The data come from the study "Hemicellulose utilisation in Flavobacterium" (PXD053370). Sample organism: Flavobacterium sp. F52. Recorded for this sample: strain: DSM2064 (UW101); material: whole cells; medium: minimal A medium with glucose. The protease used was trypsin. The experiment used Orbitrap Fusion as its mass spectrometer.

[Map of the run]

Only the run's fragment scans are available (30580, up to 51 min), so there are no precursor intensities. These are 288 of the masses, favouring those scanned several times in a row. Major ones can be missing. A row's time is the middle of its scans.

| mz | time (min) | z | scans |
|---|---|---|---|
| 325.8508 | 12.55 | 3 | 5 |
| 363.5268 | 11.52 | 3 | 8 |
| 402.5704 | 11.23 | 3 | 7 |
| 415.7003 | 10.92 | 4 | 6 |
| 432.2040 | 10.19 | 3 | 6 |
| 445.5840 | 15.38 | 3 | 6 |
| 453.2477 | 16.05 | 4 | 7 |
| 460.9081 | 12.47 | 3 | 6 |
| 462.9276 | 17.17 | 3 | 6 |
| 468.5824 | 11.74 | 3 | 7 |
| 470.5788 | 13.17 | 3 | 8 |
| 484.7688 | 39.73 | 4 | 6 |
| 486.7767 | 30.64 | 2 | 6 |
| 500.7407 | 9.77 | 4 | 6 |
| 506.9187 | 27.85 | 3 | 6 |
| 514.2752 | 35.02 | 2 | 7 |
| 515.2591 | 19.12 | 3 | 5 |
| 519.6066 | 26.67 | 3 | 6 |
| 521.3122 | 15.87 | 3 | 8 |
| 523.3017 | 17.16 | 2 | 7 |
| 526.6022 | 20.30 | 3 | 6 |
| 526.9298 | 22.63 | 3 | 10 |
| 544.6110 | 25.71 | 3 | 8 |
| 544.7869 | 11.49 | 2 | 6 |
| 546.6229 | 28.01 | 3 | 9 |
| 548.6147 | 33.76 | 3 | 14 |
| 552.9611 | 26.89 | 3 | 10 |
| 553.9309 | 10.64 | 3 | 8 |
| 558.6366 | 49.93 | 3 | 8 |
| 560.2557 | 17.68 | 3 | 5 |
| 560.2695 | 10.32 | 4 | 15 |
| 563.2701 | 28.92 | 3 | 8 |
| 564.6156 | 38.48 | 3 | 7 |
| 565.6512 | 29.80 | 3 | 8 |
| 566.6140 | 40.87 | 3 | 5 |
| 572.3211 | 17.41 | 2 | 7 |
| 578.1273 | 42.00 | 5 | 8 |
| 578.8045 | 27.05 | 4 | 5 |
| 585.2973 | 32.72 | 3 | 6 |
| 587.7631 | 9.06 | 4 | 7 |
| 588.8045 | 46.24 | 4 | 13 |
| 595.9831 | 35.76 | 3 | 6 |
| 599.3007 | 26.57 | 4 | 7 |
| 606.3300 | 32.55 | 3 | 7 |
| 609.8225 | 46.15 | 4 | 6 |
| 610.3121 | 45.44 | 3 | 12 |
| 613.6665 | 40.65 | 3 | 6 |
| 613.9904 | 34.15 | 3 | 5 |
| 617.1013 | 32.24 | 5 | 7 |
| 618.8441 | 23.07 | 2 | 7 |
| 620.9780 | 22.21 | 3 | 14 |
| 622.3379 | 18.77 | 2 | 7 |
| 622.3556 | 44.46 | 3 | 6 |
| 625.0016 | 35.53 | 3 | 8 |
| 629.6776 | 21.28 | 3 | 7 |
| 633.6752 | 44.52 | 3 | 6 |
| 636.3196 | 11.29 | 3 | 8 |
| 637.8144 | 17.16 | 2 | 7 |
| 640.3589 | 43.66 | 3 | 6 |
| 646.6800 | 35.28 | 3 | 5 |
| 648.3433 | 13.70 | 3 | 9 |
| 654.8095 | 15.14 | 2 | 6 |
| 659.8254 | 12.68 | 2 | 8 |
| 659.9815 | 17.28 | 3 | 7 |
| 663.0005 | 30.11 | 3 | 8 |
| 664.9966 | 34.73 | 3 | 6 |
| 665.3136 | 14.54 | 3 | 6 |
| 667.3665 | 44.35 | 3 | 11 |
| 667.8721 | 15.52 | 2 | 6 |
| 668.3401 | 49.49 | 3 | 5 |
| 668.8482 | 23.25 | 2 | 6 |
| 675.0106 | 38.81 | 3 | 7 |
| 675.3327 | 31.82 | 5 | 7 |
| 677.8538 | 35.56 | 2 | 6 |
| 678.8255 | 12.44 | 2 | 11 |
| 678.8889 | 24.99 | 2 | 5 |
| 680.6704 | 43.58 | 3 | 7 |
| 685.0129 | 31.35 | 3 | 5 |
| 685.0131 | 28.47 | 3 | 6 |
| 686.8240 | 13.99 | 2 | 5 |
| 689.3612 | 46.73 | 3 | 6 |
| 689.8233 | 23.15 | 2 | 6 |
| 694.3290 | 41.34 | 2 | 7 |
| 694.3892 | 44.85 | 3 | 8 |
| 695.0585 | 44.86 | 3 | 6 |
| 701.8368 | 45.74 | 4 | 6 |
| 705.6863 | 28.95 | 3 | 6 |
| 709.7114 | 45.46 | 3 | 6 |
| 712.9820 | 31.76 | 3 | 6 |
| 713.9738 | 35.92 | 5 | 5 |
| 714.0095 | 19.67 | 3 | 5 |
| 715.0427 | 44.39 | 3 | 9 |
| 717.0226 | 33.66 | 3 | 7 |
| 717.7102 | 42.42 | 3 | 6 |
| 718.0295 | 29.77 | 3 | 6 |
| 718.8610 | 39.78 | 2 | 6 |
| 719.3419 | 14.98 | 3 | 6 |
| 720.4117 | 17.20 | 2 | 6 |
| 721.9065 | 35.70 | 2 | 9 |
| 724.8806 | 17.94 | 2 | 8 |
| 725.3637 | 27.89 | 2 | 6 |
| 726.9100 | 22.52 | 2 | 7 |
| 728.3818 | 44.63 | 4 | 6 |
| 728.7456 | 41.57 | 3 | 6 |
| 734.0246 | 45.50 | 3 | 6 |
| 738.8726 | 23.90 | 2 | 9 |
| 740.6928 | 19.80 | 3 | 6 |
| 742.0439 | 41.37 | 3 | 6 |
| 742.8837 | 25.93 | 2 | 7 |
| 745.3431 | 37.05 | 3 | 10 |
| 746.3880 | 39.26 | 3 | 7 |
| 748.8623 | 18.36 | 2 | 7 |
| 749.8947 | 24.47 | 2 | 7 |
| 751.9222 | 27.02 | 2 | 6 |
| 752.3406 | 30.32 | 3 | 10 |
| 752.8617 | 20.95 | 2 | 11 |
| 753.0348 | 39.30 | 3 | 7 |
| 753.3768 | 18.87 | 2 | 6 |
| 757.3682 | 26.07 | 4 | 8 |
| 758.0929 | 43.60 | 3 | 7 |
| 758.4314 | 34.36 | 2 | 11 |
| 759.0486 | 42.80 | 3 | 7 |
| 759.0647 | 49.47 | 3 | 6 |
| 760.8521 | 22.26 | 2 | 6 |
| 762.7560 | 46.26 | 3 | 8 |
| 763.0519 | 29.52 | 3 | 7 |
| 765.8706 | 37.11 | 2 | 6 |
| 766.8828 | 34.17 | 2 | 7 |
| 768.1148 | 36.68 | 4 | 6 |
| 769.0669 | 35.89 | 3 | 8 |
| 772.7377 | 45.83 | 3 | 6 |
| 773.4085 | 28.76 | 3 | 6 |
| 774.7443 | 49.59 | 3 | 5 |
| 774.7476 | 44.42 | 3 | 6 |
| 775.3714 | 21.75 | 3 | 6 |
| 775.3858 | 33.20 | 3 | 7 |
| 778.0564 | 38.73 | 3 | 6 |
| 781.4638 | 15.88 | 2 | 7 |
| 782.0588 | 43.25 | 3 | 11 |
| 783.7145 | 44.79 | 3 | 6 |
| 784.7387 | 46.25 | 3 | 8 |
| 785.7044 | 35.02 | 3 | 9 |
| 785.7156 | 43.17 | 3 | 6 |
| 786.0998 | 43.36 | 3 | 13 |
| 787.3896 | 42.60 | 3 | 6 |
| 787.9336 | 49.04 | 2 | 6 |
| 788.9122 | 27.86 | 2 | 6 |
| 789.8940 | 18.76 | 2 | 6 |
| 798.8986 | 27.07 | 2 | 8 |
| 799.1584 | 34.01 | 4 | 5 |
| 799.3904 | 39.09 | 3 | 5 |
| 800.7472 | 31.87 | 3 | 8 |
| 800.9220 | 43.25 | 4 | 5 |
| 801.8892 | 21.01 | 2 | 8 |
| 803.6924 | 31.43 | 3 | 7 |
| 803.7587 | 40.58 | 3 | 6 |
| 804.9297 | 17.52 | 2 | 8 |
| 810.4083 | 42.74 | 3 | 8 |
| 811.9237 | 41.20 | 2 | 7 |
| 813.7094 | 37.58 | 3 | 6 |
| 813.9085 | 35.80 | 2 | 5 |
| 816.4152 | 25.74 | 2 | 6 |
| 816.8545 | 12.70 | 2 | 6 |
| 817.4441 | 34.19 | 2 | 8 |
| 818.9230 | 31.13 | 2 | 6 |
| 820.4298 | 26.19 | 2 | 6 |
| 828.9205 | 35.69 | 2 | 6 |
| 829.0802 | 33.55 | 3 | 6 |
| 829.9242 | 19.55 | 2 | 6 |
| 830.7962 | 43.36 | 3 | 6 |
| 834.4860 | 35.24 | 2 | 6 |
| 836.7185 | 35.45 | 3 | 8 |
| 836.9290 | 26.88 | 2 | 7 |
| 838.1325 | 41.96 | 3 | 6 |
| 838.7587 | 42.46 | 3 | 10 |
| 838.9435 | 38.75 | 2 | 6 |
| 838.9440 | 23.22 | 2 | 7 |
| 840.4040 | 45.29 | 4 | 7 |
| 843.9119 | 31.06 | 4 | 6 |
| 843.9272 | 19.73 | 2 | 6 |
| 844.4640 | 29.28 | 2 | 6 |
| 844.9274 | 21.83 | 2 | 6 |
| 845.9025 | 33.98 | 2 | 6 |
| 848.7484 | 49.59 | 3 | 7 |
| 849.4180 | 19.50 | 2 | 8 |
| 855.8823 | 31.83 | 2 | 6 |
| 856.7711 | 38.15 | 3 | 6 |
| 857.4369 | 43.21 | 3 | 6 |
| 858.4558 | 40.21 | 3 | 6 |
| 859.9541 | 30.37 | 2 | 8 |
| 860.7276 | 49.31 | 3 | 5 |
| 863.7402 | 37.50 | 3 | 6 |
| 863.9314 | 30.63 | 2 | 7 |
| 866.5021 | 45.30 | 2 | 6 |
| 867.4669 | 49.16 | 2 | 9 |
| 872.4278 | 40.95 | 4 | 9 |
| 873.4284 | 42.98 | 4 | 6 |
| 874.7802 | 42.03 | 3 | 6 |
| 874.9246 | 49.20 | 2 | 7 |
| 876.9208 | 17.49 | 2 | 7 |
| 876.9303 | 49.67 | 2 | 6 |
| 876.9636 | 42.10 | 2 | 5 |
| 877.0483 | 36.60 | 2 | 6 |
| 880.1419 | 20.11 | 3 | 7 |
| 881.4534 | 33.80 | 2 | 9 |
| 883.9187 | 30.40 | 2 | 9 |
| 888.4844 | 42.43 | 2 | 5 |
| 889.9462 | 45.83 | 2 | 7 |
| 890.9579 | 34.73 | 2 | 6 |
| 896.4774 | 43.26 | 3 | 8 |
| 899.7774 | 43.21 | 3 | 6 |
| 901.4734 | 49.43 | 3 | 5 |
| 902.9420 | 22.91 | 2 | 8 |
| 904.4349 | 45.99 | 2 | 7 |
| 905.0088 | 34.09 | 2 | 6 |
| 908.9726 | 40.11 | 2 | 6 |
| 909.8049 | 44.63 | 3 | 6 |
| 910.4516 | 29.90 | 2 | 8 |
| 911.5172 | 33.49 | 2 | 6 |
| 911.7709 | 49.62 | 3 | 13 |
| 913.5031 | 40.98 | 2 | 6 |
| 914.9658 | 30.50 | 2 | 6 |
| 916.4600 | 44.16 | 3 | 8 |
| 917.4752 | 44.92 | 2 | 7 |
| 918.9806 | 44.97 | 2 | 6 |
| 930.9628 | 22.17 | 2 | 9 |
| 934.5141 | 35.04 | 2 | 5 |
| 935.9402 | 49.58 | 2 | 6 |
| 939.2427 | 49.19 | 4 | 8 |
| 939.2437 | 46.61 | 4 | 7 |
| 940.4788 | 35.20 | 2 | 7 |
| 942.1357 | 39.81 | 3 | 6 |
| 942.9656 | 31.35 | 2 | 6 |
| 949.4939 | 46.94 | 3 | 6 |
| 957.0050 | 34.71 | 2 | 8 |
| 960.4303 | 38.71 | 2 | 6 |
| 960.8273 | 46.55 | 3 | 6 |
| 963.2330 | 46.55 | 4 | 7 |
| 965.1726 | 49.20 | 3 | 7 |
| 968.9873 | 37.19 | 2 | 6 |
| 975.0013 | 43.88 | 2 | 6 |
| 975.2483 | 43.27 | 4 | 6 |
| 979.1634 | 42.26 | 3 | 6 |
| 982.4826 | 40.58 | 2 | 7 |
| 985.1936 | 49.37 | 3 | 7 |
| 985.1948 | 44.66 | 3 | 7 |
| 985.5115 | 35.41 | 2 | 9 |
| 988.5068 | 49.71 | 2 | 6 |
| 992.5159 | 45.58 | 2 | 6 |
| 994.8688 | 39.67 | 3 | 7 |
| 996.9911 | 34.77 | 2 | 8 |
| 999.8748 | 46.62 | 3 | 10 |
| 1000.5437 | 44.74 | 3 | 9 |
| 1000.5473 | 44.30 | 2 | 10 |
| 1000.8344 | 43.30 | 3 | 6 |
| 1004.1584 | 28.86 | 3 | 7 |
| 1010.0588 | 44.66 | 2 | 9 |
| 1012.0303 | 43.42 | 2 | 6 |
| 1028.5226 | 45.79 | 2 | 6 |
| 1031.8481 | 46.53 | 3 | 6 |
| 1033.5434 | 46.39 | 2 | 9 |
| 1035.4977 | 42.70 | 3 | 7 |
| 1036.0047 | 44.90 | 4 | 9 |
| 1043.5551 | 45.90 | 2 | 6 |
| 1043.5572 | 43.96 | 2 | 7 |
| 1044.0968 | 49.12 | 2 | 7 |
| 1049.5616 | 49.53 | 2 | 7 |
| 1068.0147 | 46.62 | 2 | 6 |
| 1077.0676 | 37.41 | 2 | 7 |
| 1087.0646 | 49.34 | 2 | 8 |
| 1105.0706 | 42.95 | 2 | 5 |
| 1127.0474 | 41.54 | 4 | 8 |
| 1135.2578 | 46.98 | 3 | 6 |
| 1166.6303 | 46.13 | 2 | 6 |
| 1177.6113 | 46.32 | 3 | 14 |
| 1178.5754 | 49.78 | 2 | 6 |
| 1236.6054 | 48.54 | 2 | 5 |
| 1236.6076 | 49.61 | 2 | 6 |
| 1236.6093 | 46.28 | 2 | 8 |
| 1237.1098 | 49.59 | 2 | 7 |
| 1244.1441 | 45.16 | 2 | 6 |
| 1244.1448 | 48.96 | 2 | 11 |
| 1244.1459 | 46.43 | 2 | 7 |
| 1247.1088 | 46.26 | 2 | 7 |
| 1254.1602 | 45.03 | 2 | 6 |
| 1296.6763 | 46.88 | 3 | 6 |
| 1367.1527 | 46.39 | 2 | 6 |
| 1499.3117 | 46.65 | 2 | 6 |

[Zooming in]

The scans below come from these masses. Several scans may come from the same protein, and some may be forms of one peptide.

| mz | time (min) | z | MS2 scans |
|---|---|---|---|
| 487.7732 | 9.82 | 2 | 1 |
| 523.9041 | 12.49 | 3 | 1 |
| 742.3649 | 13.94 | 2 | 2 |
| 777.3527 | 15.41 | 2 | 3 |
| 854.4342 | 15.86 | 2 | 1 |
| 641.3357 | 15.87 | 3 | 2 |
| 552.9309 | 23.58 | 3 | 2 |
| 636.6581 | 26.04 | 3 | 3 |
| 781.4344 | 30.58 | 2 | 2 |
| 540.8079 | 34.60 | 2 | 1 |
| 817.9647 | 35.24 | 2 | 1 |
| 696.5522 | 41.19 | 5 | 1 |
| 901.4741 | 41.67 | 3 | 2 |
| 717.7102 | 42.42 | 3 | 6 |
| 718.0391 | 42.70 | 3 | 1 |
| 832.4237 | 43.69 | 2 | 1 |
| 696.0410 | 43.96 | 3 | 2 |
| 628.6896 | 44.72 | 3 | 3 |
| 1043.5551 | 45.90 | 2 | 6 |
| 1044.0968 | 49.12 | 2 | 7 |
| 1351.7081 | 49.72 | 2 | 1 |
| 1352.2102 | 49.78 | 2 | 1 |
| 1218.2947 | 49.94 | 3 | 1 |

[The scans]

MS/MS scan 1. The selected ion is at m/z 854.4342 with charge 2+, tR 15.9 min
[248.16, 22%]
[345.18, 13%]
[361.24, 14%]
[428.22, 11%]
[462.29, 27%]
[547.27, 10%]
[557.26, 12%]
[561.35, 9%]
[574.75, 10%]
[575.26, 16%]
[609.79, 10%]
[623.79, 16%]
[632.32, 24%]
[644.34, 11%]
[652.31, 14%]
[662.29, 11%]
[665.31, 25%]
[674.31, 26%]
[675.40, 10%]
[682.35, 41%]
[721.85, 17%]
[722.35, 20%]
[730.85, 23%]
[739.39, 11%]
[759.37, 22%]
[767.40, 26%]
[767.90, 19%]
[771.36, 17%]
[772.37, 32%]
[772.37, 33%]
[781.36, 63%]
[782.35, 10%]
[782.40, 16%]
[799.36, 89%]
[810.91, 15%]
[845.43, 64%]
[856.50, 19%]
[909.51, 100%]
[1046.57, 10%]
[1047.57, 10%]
Peak assignments:
* 248.16 = y2 +TK
* 361.24 = y3 +I
* 462.29 = y4 +T
* 561.35 = y5 +V
* 675.40 = y6 +N
* 909.51 = y8 +PH
* 1046.57 = y9 +H
* 682.35 = y12^2 +TES
* 767.40 = y14^2 +GI
* 810.91 = y15^2 +S
* 345.18 = b4
* 575.26 = b6 +TE
* 662.29 = b7 +S
* 799.36 = b8 +H
* 623.79 = b12^2
* 674.31 = b13^2 +T
* 730.85 = b14^2 +I
* 781.36 = b15^2 +T
* 428.22 = b5-18
* 557.26 = b6-18
* 665.31 = b13-18^2
* 721.85 = b14-18^2
* 722.35 = b14-17^2
* 772.37 = b15-18^2
* 547.27 = a6
* 771.36 = a8
* 845.43 = prec-18^2
* 1047.57 = y9 M+1
First choice: SSGITESHPHNVTITK
Certainty: 99%
Protein: Inosine-5'-monophosphate dehydrogenase (guaB, A0A444VY22, Flavobacterium anhuiense)

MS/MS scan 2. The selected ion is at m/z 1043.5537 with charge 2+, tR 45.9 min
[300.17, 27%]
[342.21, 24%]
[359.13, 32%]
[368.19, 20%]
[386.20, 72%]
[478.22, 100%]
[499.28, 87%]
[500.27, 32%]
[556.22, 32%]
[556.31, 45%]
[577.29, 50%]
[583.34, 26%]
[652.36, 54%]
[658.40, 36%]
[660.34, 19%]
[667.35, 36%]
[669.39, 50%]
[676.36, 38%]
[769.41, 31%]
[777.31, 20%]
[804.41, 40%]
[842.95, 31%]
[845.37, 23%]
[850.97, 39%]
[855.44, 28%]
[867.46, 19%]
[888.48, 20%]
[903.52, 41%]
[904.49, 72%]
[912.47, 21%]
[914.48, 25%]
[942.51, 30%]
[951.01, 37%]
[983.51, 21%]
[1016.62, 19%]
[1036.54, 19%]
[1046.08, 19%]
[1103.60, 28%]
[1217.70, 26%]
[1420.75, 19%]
Peak assignments:
* 478.22 = y4
* 577.29 = y5 +V
* 676.36 = y6 +V
* 804.41 = y7 +Q
* 1103.60 = y10 +SIV
* 850.97 = y16^2
* 951.01 = y18^2 +SI
* 386.20 = b4
* 499.28 = b5 +L
* 556.31 = b6 +G
* 669.39 = b7 +L
* 855.44 = b9 +GE
* 983.51 = b10 +Q
* 942.51 = y18-17^2
* 368.19 = b4-18
* 652.36 = b7-17
First choice: NASILGLGEQSIVQVVTDSR
Certainty: 99%

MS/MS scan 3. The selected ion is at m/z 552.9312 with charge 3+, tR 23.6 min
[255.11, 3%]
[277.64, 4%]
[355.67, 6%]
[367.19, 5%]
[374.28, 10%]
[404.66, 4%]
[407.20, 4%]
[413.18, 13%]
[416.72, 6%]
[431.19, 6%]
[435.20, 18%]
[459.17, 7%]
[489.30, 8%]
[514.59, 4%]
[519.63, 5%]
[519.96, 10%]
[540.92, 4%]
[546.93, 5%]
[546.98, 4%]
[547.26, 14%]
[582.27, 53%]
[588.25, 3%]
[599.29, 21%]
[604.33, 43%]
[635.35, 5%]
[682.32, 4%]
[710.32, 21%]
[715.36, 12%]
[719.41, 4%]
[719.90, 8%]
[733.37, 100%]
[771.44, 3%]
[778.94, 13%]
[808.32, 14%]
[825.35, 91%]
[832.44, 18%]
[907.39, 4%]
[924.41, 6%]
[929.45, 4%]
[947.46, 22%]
Peak assignments:
* 374.28 = y3 +VKK
* 489.30 = y4 +D
* 604.33 = y5 +D
* 733.37 = y6 +E
* 367.19 = y6^2
* 832.44 = y7 +V
* 416.72 = y7^2
* 947.46 = y8 +D
* 514.59 = y12^3
* 435.20 = b3 +DRY
* 582.27 = b4 +F
* 710.32 = b5 +Q
* 355.67 = b5^2
* 825.35 = b6 +D
* 413.18 = b6^2
* 924.41 = b7 +V
* 715.36 = y6-18
* 929.45 = y8-18
* 255.11 = b2-17
* 808.32 = b6-17
* 404.66 = b6-17^2
* 907.39 = b7-17
* 407.20 = a3
* 546.93 = prec-18^3
* 547.26 = prec-17^3
* 459.17 = internal DVED
First choice: DRYFQDVEDDVKK
Certainty: 99%
Protein: Inosine-5'-monophosphate dehydrogenase (guaB, A0A444VY22, Flavobacterium anhuiense)

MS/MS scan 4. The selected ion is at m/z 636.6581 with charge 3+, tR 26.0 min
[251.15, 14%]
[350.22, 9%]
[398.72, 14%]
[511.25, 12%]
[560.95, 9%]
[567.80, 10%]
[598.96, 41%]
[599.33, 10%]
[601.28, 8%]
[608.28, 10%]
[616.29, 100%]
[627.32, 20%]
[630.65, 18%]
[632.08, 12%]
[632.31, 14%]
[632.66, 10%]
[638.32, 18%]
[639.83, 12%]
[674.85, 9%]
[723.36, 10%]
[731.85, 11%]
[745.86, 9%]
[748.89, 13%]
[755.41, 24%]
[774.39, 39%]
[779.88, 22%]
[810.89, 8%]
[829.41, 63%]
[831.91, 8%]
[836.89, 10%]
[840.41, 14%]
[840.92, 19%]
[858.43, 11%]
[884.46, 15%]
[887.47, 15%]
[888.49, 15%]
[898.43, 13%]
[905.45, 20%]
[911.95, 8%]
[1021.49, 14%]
Peak assignments:
* 616.29 = y5
* 858.43 = y7 +NK
* 1021.49 = y8 +Y
* 511.25 = y8^2
* 567.80 = y9^2 +L
* 779.88 = y12^2 +NYF
* 829.41 = y13^2 +V
* 598.96 = y14^3 +H
* 251.15 = b2 +LH
* 350.22 = b3 +V
* 627.32 = b5 +NY
* 774.39 = b6 +F
* 887.47 = b7 +L
* 840.41 = y7-18
* 632.31 = y10-18^2
* 638.32 = b10-17^2
* 599.33 = a5
* 630.65 = prec-18^3
First choice: LHVNYFLYNKPENEK
Certainty: 99%

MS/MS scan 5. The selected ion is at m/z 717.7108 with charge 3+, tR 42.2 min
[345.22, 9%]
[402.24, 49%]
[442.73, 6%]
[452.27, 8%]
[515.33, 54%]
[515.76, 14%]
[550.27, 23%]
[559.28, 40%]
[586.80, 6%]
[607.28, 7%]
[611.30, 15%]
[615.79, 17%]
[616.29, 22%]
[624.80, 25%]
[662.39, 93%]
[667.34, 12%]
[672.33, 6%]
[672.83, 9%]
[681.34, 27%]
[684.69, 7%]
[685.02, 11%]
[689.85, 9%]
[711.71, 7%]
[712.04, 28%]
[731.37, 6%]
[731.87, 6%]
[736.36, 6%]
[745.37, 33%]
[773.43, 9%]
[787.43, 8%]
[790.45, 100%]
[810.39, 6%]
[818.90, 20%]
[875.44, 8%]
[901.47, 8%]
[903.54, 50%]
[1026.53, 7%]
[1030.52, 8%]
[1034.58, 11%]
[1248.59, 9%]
Peak assignments:
* 345.22 = y3 +GLR
* 402.24 = y4 +G
* 515.33 = y5 +I
* 662.39 = y6 +F
* 790.45 = y7 +Q
* 903.54 = y8 +L
* 452.27 = y8^2
* 1034.58 = y9 +M
* 1026.53 = y18^2
* 684.69 = y18^3
* 787.43 = b7
* 901.47 = b8 +N
* 1030.52 = b9 +E
* 515.76 = b9^2
* 559.28 = b10^2 +S
* 1248.59 = b11 +M
* 624.80 = b11^2
* 681.34 = b12^2 +L
* 745.37 = b13^2 +Q
* 818.90 = b14^2 +F
* 875.44 = b15^2 +I
* 773.43 = y7-17
* 442.73 = b8-17^2
* 550.27 = b10-18^2
* 615.79 = b11-18^2
* 672.33 = b12-18^2
* 672.83 = b12-17^2
* 736.36 = b13-18^2
* 810.39 = b14-17^2
* 711.71 = prec-18^3
* 712.04 = prec-17^3
* 616.29 = b11-18^2 M+1
* 685.02 = y18^3 M+1
First choice: VPYKGELNESMLQFIGGLR
Certainty: 99%
Protein: Inosine-5'-monophosphate dehydrogenase (guaB, A0A444VY22, Flavobacterium anhuiense)

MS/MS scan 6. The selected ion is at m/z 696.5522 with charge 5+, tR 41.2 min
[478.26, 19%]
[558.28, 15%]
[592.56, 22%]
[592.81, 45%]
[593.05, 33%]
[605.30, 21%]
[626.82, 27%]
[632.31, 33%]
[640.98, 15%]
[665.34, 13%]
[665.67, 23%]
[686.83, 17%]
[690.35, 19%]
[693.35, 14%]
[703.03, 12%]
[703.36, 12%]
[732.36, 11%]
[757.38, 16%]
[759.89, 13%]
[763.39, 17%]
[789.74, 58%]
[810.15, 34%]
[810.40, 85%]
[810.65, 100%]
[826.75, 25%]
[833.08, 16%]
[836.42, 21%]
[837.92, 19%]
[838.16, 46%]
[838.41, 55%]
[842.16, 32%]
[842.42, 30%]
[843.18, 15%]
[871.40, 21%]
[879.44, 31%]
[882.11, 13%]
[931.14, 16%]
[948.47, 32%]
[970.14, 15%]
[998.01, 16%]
Peak assignments:
* 558.28 = y11^2
* 626.82 = y12^2 +H
* 879.44 = y17^2
* 632.31 = y18^3 +H
* 665.34 = y19^3 +V
* 703.03 = y20^3 +L
* 757.38 = y21^3 +Y
* 789.74 = y22^3 +P
* 836.42 = b7
* 605.30 = b10^2 +FEP
* 686.83 = b11^2 +Y
* 703.36 = y14-17^2
* 665.67 = y19^3 M+1
First choice: IQGFKDFFEPYLVHSFTIGHAGSDISHLTSK
Certainty: 90%

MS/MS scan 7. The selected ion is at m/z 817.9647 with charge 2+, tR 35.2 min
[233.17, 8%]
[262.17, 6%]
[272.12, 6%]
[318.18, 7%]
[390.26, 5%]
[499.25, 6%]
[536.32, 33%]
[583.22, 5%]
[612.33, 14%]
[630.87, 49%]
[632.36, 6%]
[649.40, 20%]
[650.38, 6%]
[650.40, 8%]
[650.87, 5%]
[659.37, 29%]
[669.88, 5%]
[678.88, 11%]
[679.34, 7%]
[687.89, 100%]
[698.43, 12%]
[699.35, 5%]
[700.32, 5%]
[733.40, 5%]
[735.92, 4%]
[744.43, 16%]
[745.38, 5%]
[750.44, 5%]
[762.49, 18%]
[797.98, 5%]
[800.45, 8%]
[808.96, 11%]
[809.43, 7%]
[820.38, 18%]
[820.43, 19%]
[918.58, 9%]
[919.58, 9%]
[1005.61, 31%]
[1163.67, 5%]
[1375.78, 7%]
Peak assignments:
* 536.32 = y4
* 649.40 = y5 +I
* 762.49 = y6 +L
* 918.58 = y8 +GV
* 1005.61 = y9 +S
* 1163.67 = y11 +GT
* 630.87 = y12^2 +P
* 659.37 = y13^2 +G
* 687.89 = y14^2 +G
* 744.43 = y15^2 +L
* 318.18 = b3 +FLG
* 650.38 = y13-18^2
* 650.87 = y13-17^2
* 678.88 = y14-18^2
* 735.92 = y15-17^2
* 699.35 = b8-18
* 808.96 = prec-18^2
* 499.25 = internal PGTSGV
* 919.58 = y8 M+1
First choice: FLGGPGTSGVLIFNKK
Certainty: 99%
Protein: Cysteine desulfurase (csd_3, A0AAC9D525, Flavobacterium anhuiense)

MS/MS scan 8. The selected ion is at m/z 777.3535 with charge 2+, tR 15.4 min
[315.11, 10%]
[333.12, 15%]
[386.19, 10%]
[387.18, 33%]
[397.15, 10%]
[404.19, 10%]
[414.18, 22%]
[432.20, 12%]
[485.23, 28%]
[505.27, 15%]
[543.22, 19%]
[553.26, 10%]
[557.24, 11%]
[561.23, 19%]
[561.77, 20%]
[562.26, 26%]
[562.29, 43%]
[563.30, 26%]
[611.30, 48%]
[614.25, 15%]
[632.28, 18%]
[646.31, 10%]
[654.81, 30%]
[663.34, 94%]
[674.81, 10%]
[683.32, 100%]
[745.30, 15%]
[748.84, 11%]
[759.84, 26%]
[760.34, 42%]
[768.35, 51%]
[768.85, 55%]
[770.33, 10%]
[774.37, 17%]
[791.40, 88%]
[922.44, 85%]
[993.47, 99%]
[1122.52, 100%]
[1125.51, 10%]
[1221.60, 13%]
Peak assignments:
* 505.27 = y4
* 562.29 = y5 +G
* 663.34 = y6 +T
* 791.40 = y7 +Q
* 922.44 = y8 +M
* 993.47 = y9 +A
* 1122.52 = y10 +E
* 561.77 = y10^2
* 1221.60 = y11 +V
* 611.30 = y11^2
* 654.81 = y12^2 +S
* 683.32 = y13^2 +G
* 748.84 = y14^2 +M
* 333.12 = b4
* 432.20 = b5 +V
* 561.23 = b6 +E
* 632.28 = b7 +A
* 646.31 = y6-17
* 774.37 = y7-17
* 553.26 = y10-17^2
* 674.81 = y13-17^2
* 315.11 = b4-18
* 414.18 = b5-18
* 543.22 = b6-18
* 614.25 = b7-18
* 745.30 = b8-18
* 404.19 = a5
* 768.35 = prec-18^2
* 768.85 = prec-17^2
First choice: GMGSVEAMQTGSKDR
Certainty: 99%
Protein: Inosine-5'-monophosphate dehydrogenase (guaB, A0A444VY22, Flavobacterium anhuiense)

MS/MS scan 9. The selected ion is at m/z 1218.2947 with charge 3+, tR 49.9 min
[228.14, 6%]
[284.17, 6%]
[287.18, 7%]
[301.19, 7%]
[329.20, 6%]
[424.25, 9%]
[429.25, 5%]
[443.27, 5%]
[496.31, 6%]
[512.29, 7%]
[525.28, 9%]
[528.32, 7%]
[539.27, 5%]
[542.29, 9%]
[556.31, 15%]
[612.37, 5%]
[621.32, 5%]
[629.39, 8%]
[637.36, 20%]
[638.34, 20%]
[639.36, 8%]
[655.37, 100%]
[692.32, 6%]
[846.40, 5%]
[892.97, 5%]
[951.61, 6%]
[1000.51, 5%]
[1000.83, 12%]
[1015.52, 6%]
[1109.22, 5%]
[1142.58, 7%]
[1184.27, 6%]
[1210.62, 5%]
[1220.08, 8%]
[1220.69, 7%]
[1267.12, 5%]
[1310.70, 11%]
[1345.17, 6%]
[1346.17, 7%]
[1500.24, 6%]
Peak assignments:
* 284.17 = y2 +HK
* 1310.70 = y13
* 1345.17 = y27^2
* 1142.58 = y34^3
* 556.31 = b5
* 655.37 = b6 +V
* 424.25 = b4-18
* 539.27 = b5-17
* 637.36 = b6-18
* 638.34 = b6-17
* 301.19 = a3
First choice: NITLNVPIVSAAMDTVTESAMAIAMAQEGGIGVLHK
Certainty: 60%
Other possibilities: another sequence or form (40%)
Protein: Inosine-5'-monophosphate dehydrogenase (guaB, A0A444VY22, Flavobacterium anhuiense), if the peptide is right

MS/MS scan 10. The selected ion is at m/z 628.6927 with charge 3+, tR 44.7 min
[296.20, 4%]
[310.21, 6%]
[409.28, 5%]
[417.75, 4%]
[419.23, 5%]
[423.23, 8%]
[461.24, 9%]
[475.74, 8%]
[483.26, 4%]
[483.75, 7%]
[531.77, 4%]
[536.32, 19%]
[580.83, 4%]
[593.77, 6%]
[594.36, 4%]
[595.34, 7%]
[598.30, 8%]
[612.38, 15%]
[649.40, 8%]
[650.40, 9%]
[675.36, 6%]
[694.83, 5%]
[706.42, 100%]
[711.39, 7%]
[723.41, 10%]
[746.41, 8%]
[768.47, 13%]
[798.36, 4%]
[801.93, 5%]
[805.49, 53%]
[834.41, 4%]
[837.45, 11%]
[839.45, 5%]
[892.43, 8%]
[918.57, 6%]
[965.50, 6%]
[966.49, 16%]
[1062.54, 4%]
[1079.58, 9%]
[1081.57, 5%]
Peak assignments:
* 423.23 = y3 +TFR
* 536.32 = y4 +I
* 649.40 = y5 +L
* 706.42 = y6 +G
* 805.49 = y7 +V
* 918.57 = y8 +L
* 310.21 = b3 +LPV
* 409.28 = b4 +V
* 594.36 = b6 +NA
* 723.41 = b7 +E
* 837.45 = b8 +N
* 966.49 = b9 +E
* 1079.58 = b10 +L
* 1062.54 = b10-17
* 296.20 = internal PVV
First choice: LPVVNAENELVGLITFR
Certainty: 99%
Protein: a variant or close relative of Inosine-5'-monophosphate dehydrogenase (guaB, A0A444VY22, Flavobacterium anhuiense)

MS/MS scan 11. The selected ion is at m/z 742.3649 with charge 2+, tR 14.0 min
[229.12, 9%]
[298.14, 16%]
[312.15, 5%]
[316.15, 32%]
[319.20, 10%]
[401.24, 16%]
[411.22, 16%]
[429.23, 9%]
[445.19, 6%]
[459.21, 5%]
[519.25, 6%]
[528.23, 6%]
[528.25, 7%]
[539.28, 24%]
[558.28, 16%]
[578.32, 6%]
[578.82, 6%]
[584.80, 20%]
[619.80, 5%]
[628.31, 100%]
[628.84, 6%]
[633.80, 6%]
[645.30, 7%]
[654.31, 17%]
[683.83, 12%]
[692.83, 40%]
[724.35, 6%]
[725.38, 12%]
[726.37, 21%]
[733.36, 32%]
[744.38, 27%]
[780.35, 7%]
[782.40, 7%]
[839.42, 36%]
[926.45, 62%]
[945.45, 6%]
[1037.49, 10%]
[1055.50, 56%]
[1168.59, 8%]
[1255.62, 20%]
Peak assignments:
* 319.20 = y3 +TAK
* 539.28 = y5 +GY
* 654.31 = y6 +D
* 782.40 = y7 +K
* 839.42 = y8 +G
* 926.45 = y9 +S
* 1055.50 = y10 +E
* 528.25 = y10^2
* 1168.59 = y11 +I
* 584.80 = y11^2
* 1255.62 = y12 +S
* 628.31 = y12^2
* 692.83 = y13^2 +E
* 229.12 = b2 +VE
* 316.15 = b3 +S
* 429.23 = b4 +I
* 558.28 = b5 +E
* 645.30 = b6 +S
* 945.45 = b9 +GKD
* 633.80 = b12^2 +GYT
* 1037.49 = y10-18
* 519.25 = y10-18^2
* 619.80 = y12-17^2
* 683.83 = y13-18^2
* 298.14 = b3-18
* 411.22 = b4-18
* 401.24 = a4
* 733.36 = prec-18^2
* 459.21 = internal ESIE
First choice: VESIESGKDGYTAK
Certainty: 99%

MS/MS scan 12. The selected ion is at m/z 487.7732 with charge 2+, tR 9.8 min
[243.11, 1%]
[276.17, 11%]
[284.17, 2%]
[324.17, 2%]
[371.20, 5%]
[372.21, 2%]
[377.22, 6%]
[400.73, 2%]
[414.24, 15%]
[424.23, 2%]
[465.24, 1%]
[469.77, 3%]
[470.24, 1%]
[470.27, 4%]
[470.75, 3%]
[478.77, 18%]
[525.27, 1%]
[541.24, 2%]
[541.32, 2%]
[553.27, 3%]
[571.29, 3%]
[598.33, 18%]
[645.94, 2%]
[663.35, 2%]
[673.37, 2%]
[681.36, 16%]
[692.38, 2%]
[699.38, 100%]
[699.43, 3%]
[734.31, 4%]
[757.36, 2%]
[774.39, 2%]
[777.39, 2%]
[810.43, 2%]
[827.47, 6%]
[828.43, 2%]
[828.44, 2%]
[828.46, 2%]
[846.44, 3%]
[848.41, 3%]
Peak assignments:
* 284.17 = y2 +HK
* 371.20 = y3 +S
* 470.27 = y4 +V
* 598.33 = y6 +GA
* 699.38 = y7 +T
* 827.47 = y8 +K
* 414.24 = y8^2
* 276.17 = b2 +FK
* 377.22 = b3 +T
* 828.44 = b8
* 681.36 = y7-18
* 673.37 = b7-18
* 810.43 = b8-18
* 478.77 = prec-18^2
First choice: FKTGAVSHK
Certainty: 99%

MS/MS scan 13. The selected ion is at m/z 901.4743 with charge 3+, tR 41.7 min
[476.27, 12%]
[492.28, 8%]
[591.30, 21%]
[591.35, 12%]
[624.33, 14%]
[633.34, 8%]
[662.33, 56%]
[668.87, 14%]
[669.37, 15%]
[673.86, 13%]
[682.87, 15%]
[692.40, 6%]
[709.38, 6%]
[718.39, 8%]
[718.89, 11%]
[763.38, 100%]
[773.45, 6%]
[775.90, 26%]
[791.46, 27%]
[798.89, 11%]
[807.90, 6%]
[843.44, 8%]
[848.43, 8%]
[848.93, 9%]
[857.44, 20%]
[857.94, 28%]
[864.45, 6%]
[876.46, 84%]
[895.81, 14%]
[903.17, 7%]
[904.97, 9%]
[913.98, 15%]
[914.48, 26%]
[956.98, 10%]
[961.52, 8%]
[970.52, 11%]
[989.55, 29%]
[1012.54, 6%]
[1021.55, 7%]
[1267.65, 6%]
Peak assignments:
* 476.27 = y4
* 591.30 = y5 +D
* 662.33 = y6 +A
* 763.38 = y7 +T
* 876.46 = y8 +L
* 989.55 = y9 +L
* 1267.65 = y11 +DY
* 492.28 = b4
* 591.35 = b5 +V
* 692.40 = b6 +T
* 791.46 = b7 +V
* 633.34 = b13^2
* 682.87 = b14^2 +V
* 718.39 = b15^2 +A
* 775.90 = b16^2 +D
* 857.44 = b17^2 +Y
* 913.98 = b18^2 +L
* 970.52 = b19^2 +L
* 773.45 = b7-18
* 624.33 = b13-18^2
* 673.86 = b14-18^2
* 709.38 = b15-18^2
* 848.43 = b17-18^2
* 848.93 = b17-17^2
* 904.97 = b18-18^2
* 961.52 = b19-18^2
* 1012.54 = b20-17^2
* 895.81 = prec-17^3
* 718.89 = b15^2 M+1
* 857.94 = b17^2 M+1
* 914.48 = b18^2 M+1
First choice: SKYIVTVSTGATGVADYLLTADDITK
Certainty: 99%

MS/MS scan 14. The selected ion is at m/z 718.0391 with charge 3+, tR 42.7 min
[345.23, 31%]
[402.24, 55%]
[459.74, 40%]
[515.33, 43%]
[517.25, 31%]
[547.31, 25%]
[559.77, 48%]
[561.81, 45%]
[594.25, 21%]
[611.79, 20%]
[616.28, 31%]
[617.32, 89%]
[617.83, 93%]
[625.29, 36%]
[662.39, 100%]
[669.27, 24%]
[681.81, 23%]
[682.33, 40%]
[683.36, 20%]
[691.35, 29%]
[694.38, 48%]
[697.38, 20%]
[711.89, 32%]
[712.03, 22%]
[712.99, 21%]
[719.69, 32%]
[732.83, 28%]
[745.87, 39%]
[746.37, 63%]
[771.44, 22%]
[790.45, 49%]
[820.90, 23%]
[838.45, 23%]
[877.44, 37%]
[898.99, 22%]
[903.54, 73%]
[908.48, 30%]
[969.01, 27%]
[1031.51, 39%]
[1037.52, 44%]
Against scan 5, this peptide measures about 0.98 Da heavier. The peaks in common include scan 5's y3, y4, y5, y6, y7 and y8. Moved by the same mass, divided by the ion's charge: scan 5's b9 to 1031.51, b10^2 to 559.77, b11^2 to 625.29, b13^2 to 745.87.
Peak assignments:
* 345.23 = y3 +GLR
* 402.24 = y4 +G
* 515.33 = y5 +I
* 662.39 = y6 +F
* 790.45 = y7 +Q
* 903.54 = y8 +L
* 1031.51 = b9
* 559.77 = b10^2 +S
* 625.29 = b11^2 +M
* 745.87 = b13^2 +LQ
* 617.32 = y11-17^2
* 616.28 = b11-18^2
* 712.03 = prec-18^3
* 617.83 = y11-17^2 M+1
* 746.37 = b13^2 M+1
First choice: VPYKGELN[+0.9840]ESMLQFIGGLR
Certainty: 90%
Protein: Inosine-5'-monophosphate dehydrogenase (guaB, A0A444VY22, Flavobacterium anhuiense)

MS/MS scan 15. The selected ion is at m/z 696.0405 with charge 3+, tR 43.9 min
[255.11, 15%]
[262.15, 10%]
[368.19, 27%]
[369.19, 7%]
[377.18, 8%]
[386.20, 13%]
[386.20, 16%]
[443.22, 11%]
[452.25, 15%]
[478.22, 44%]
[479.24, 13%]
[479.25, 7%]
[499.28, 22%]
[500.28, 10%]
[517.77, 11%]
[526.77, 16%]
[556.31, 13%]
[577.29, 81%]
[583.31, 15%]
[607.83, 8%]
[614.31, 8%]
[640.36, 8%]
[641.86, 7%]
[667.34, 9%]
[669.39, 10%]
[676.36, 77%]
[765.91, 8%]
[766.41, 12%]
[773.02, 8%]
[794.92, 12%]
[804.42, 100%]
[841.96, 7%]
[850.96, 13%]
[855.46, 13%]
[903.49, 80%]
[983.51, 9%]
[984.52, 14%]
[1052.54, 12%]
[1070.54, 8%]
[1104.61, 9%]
Same neutral mass as scan 2, at another charge, but 2 min earlier. The peaks in common include scan 2's b7, b9, b10, y4, y5, y6, y7 and y16^2.
Peak assignments:
* 262.15 = y2 +SR
* 377.18 = y3 +D
* 478.22 = y4 +T
* 577.29 = y5 +V
* 676.36 = y6 +V
* 804.42 = y7 +Q
* 903.49 = y8 +V
* 452.25 = y8^2
* 765.91 = y14^2
* 850.96 = y16^2 +LG
* 386.20 = b4
* 499.28 = b5 +L
* 556.31 = b6 +G
* 669.39 = b7 +L
* 855.46 = b9 +GE
* 983.51 = b10 +Q
* 1070.54 = b11 +S
* 500.28 = y9-17^2
* 841.96 = y16-18^2
* 255.11 = b3-18
* 368.19 = b4-18
* 1052.54 = b11-18
* 766.41 = y14^2 M+1
First choice: NASILGLGEQSIVQVVTDSR
Certainty: 99%

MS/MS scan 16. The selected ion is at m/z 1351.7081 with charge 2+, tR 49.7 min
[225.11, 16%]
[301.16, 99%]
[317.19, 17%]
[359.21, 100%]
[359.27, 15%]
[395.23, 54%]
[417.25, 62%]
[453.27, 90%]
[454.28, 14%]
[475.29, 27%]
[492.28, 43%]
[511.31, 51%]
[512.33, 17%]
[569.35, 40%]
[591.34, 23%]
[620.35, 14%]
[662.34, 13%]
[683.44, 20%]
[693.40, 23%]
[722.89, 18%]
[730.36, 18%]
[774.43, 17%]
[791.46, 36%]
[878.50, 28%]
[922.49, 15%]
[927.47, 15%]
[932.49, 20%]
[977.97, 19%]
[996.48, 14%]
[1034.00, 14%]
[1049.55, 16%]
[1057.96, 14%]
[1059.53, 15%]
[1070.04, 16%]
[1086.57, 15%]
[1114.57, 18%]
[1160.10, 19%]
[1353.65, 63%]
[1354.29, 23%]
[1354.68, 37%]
The same neutral mass as scan 13, at another charge, but 8 min later. Recurring here: that scan's b4, b5, b7 and y6.
Peak assignments:
* 662.34 = y6
* 492.28 = b4
* 591.34 = b5 +V
* 791.46 = b7 +TV
* 878.50 = b8 +S
* 774.43 = b7-17
First choice: SKYIVTVSTGATGVADYLLTADDITK
Certainty: 60%
Other possibilities: another sequence or form (40%)

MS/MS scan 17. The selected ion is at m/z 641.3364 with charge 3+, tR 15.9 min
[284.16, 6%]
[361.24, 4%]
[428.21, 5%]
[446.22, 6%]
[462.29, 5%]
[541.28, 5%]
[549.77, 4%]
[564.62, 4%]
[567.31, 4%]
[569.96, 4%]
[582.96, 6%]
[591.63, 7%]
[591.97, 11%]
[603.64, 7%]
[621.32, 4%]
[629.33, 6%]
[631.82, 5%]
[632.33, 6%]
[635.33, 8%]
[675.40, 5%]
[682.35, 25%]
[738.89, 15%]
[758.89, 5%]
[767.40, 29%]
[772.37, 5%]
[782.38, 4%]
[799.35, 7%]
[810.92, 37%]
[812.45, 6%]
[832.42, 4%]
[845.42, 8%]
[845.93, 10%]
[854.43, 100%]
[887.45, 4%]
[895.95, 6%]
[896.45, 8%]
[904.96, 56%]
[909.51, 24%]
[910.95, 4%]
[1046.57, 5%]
Compared with scan 1, the neutral mass is about 214.13 Da heavier. Shared peaks include scan 1's y3, y4, y6, y8, y9, y12^2, y14^2 and y15^2.
Peak assignments:
* 361.24 = y3 +ITK
* 462.29 = y4 +T
* 675.40 = y6 +NV
* 812.45 = y7 +H
* 909.51 = y8 +P
* 1046.57 = y9 +H
* 567.31 = y10^2 +S
* 631.82 = y11^2 +E
* 682.35 = y12^2 +T
* 738.89 = y13^2 +I
* 767.40 = y14^2 +G
* 810.92 = y15^2 +S
* 854.43 = y16^2 +S
* 569.96 = y16^3
* 904.96 = y17^2 +T
* 603.64 = y17^3
* 446.22 = b5
* 758.89 = y14-17^2
* 845.42 = y16-18^2
* 845.93 = y16-17^2
* 895.95 = y17-18^2
* 896.45 = y17-17^2
* 284.16 = b3-18
* 428.21 = b5-18
* 772.37 = b15-18^2
* 635.33 = prec-18^3
First choice: ITSSGITESHPHNVTITK
Certainty: 99%
Protein: Inosine-5'-monophosphate dehydrogenase (guaB, A0A444VY22, Flavobacterium anhuiense)

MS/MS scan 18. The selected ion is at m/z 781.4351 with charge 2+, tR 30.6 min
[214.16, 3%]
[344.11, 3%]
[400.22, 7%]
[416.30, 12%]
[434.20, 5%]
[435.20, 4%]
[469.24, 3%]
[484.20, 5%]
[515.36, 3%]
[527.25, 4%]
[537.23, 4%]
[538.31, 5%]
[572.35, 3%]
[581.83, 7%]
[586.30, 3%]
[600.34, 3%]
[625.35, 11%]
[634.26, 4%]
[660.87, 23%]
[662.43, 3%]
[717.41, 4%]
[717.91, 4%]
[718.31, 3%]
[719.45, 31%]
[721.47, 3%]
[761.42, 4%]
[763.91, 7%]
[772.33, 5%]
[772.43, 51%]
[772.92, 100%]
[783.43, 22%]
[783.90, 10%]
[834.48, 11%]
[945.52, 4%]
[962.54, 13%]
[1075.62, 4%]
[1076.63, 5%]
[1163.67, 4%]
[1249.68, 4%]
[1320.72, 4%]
Peak assignments:
* 416.30 = y3 +LKR
* 515.36 = y4 +V
* 662.43 = y5 +F
* 719.45 = y6 +G
* 834.48 = y7 +D
* 962.54 = y8 +Q
* 1075.62 = y9 +L
* 538.31 = y9^2
* 581.83 = y10^2 +S
* 1249.68 = y11 +S
* 625.35 = y11^2
* 1320.72 = y12 +A
* 660.87 = y12^2
* 717.41 = y13^2 +L
* 400.22 = b4
* 600.34 = b6 +SL
* 945.52 = y8-17
* 469.24 = b5-18
* 772.43 = prec-18^2
* 772.92 = prec-17^2
* 717.91 = y13^2 M+1
* 1076.63 = y9 M+1
First choice: QLASSLQDGFVLKR
Certainty: 99%

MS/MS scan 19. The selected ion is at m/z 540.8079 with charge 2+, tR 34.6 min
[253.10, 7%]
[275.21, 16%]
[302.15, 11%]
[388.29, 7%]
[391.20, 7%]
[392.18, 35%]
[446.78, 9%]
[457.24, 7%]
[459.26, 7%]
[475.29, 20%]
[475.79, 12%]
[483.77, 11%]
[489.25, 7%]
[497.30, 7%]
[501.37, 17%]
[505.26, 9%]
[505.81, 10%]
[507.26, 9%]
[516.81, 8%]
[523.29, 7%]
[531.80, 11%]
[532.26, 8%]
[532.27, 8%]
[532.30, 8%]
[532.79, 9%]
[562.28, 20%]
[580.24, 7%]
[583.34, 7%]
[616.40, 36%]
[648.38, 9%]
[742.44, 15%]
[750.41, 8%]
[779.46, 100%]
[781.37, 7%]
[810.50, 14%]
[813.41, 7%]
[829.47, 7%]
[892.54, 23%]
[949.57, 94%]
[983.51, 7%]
Peak assignments:
* 275.21 = y2 +KK
* 388.29 = y3 +I
* 501.37 = y4 +L
* 616.40 = y5 +D
* 779.46 = y6 +Y
* 892.54 = y7 +L
* 446.78 = y7^2
* 949.57 = y8 +G
* 475.29 = y8^2
* 302.15 = b3 +MGL
* 580.24 = b5 +YD
* 531.80 = prec-18^2
* 532.30 = prec-17^2
* 392.18 = internal LYD
* 505.26 = internal LYDL
First choice: MGLYDLIKK
Certainty: 99%

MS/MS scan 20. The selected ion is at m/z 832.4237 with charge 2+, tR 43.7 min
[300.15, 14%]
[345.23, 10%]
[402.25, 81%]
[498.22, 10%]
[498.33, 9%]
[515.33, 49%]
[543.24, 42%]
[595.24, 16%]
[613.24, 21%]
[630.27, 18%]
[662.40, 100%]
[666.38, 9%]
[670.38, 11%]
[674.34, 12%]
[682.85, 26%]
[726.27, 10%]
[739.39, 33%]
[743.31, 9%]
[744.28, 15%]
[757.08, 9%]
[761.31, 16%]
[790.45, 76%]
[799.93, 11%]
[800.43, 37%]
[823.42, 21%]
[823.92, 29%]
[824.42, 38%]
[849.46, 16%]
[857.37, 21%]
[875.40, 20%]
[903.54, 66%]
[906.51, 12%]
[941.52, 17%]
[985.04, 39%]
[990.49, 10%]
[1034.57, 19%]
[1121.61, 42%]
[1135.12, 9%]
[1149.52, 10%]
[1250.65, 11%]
Relative to scan 5, the neutral mass is about 487.28 Da lighter. Recurring here: that scan's y3, y4, y5, y6, y7, y8 and y9. Moved by the same mass: scan 5's b7 to 300.15 (b3 here), b9 to 543.24 (b5 here), b11 to 761.31 (b7 here).
Peak assignments:
* 345.23 = y3 +GLR
* 402.25 = y4 +G
* 515.33 = y5 +I
* 662.40 = y6 +F
* 790.45 = y7 +Q
* 903.54 = y8 +L
* 1034.57 = y9 +M
* 1121.61 = y10 +S
* 1250.65 = y11 +E
* 682.85 = y12^2 +N
* 739.39 = y13^2 +L
* 300.15 = b3 +GEL
* 543.24 = b5 +NE
* 630.27 = b6 +S
* 761.31 = b7 +M
* 1149.52 = b10 +LQF
* 674.34 = y12-17^2
* 613.24 = b6-17
* 743.31 = b7-18
* 744.28 = b7-17
* 857.37 = b8-17
* 823.42 = prec-18^2
* 823.92 = prec-17^2
* 824.42 = prec-17^2 M+1
First choice: GELNESMLQFIGGLR
Certainty: 99%
Protein: Inosine-5'-monophosphate dehydrogenase (guaB, A0A444VY22, Flavobacterium anhuiense)

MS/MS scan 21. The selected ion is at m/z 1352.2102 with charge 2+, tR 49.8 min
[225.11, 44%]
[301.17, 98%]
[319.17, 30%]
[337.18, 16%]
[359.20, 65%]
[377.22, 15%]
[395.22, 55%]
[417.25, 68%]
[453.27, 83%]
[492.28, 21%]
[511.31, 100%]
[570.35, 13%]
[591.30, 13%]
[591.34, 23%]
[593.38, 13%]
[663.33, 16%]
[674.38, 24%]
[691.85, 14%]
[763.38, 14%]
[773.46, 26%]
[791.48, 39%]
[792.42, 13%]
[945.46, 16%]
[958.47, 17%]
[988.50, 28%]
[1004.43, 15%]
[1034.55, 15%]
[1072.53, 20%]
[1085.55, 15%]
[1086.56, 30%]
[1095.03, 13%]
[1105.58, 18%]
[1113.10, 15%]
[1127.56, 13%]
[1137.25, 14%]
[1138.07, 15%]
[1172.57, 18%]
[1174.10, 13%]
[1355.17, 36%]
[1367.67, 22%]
Peak assignments:
* 591.30 = y5
* 763.38 = y7 +TA
* 492.28 = b4
* 591.34 = b5 +V
* 791.48 = b7 +TV
* 674.38 = b6-18
* 773.46 = b7-18
* 1105.58 = b22-17^2
First choice: SKYIVTVSTGATGVADYLLTADDITK at M+1
Certainty: 60%
Other possibilities: another sequence or form (40%)

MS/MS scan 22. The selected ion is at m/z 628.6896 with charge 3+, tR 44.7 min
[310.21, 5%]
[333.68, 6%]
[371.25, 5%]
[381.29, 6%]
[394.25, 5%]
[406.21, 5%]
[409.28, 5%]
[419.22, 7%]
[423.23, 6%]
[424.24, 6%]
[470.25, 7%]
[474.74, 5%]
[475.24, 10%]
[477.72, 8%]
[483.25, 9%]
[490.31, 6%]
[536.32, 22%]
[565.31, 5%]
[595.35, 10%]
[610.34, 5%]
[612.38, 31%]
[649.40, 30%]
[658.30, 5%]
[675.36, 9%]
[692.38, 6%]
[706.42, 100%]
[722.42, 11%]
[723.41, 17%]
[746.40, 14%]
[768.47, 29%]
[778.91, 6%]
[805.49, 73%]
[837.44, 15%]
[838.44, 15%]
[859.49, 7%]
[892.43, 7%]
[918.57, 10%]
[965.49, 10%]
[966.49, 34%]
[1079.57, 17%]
The same precursor as scan 10 and at about the same time. The peaks in common include scan 10's b9, b10, y3, y4, y5, y6, y7 and y8.
Peak assignments:
* 423.23 = y3 +TFR
* 536.32 = y4 +I
* 649.40 = y5 +L
* 706.42 = y6 +G
* 805.49 = y7 +V
* 918.57 = y8 +L
* 310.21 = b3 +LPV
* 409.28 = b4 +V
* 723.41 = b7 +NAE
* 837.44 = b8 +N
* 966.49 = b9 +E
* 1079.57 = b10 +L
* 406.21 = y3-17
* 394.25 = y7-18^2
* 381.29 = a4
* 838.44 = b8 M+1
First choice: LPVVNAENELVGLITFR
Certainty: 99%
Protein: a variant or close relative of Inosine-5'-monophosphate dehydrogenase (guaB, A0A444VY22, Flavobacterium anhuiense)

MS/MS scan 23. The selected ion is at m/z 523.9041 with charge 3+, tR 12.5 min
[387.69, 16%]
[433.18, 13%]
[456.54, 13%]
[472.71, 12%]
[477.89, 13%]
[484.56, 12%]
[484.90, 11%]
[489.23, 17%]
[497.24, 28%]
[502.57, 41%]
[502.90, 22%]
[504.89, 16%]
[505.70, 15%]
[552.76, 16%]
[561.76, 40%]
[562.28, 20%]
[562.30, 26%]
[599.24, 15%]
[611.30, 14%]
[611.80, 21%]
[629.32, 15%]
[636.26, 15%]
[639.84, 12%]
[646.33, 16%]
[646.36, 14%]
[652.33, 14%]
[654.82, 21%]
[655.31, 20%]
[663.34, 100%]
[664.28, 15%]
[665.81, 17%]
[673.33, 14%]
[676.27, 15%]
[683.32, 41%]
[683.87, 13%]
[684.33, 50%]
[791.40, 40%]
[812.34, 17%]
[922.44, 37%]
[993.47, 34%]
Against scan 8, the neutral mass is about 16.00 Da heavier. The peaks in common include scan 8's y6, y7, y8, y9, y10^2, y11^2, y12^2 and y13^2.
Peak assignments:
* 562.30 = y5
* 663.34 = y6 +T
* 791.40 = y7 +Q
* 922.44 = y8 +M
* 993.47 = y9 +A
* 497.24 = y9^2
* 561.76 = y10^2 +E
* 611.30 = y11^2 +V
* 654.82 = y12^2 +S
* 683.32 = y13^2 +G
* 504.89 = y14^3 +M[+15.9949]
* 387.69 = y7-17^2
* 552.76 = y10-18^2
* 502.57 = prec-64^3
First choice: GM[+15.9949]GSVEAMQTGSKDR
Certainty: 99%
Protein: Inosine-5'-monophosphate dehydrogenase (guaB, A0A444VY22, Flavobacterium anhuiense)

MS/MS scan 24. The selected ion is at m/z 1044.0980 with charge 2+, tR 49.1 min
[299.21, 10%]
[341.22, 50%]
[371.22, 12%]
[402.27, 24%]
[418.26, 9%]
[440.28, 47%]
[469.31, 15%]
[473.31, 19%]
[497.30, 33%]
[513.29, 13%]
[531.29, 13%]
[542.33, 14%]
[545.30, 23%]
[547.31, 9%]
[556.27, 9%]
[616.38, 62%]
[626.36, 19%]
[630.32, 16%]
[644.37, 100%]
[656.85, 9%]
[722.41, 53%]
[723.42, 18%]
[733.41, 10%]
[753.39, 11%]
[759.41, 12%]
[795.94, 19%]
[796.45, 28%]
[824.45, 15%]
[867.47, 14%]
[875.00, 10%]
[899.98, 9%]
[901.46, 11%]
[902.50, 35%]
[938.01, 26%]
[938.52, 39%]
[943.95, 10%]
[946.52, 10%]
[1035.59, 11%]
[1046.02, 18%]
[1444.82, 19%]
Peak assignments:
* 402.27 = y4
* 473.31 = y5 +A
* 722.41 = y14^2
* 795.94 = y15^2 +F
* 824.45 = y16^2 +G
* 902.50 = y18^2 +GV
* 938.01 = y19^2 +A
* 341.22 = b4
* 440.28 = b5 +V
* 497.30 = b6 +G
* 644.37 = b7 +F
* 626.36 = b7-18
* 723.42 = b8-18
* 469.31 = a6
* 616.38 = a7
* 1035.59 = prec-17^2
* 371.22 = internal SAVL
* 630.32 = internal PQFSAV
* 796.45 = y15^2 M+1
First choice: IVAGVGFPQFSAVLEVAAAIK
Certainty: 90%
Protein: Inosine-5'-monophosphate dehydrogenase (guaB, A0A444VY22, Flavobacterium anhuiense)

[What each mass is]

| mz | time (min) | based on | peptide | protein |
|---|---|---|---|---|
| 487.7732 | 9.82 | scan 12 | FKTGAVSHK | - |
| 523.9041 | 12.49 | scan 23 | GM[+15.9949]GSVEAMQTGSKDR | guaB |
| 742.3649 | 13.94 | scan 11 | VESIESGKDGYTAK | - |
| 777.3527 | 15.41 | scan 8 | GMGSVEAMQTGSKDR | guaB |
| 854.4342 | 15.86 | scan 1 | SSGITESHPHNVTITK | guaB |
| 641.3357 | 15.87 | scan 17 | ITSSGITESHPHNVTITK | guaB |
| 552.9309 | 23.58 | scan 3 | DRYFQDVEDDVKK | guaB |
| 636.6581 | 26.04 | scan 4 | LHVNYFLYNKPENEK | - |
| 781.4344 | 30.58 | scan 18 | QLASSLQDGFVLKR | - |
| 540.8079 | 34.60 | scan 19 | MGLYDLIKK | - |
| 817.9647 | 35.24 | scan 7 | FLGGPGTSGVLIFNKK | Cysteine desulfurase (A0AAC9D525) |
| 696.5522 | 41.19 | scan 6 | IQGFKDFFEPYLVHSFTIGHAGSDISHLTSK | - |
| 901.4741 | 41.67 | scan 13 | SKYIVTVSTGATGVADYLLTADDITK | - |
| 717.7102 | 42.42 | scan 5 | VPYKGELNESMLQFIGGLR | guaB |
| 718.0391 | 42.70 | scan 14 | VPYKGELN[+0.9840]ESMLQFIGGLR | guaB |
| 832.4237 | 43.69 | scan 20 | GELNESMLQFIGGLR | guaB |
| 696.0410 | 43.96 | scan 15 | NASILGLGEQSIVQVVTDSR | - |
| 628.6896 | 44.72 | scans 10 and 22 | LPVVNAENELVGLITFR | a variant or close relative of guaB |
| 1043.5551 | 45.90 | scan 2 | NASILGLGEQSIVQVVTDSR | - |
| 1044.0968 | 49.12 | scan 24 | IVAGVGFPQFSAVLEVAAAIK | guaB |
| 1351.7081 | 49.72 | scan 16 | SKYIVTVSTGATGVADYLLTADDITK (uncertain) | - |
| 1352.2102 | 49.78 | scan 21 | SKYIVTVSTGATGVADYLLTADDITK at M+1 (uncertain) | - |
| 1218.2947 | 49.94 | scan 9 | NITLNVPIVSAAMDTVTESAMAIAMAQEGGIGVLHK (uncertain) | guaB, if the peptide is right |

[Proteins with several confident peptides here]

- Scans 1, 3, 5, 8, 10, 14, 17, 20, 22, 23 and 24: 8 peptides of Inosine-5'-monophosphate dehydrogenase (guaB, A0A444VY22, Flavobacterium anhuiense) or of its close relatives. Scan 9 may belong here too.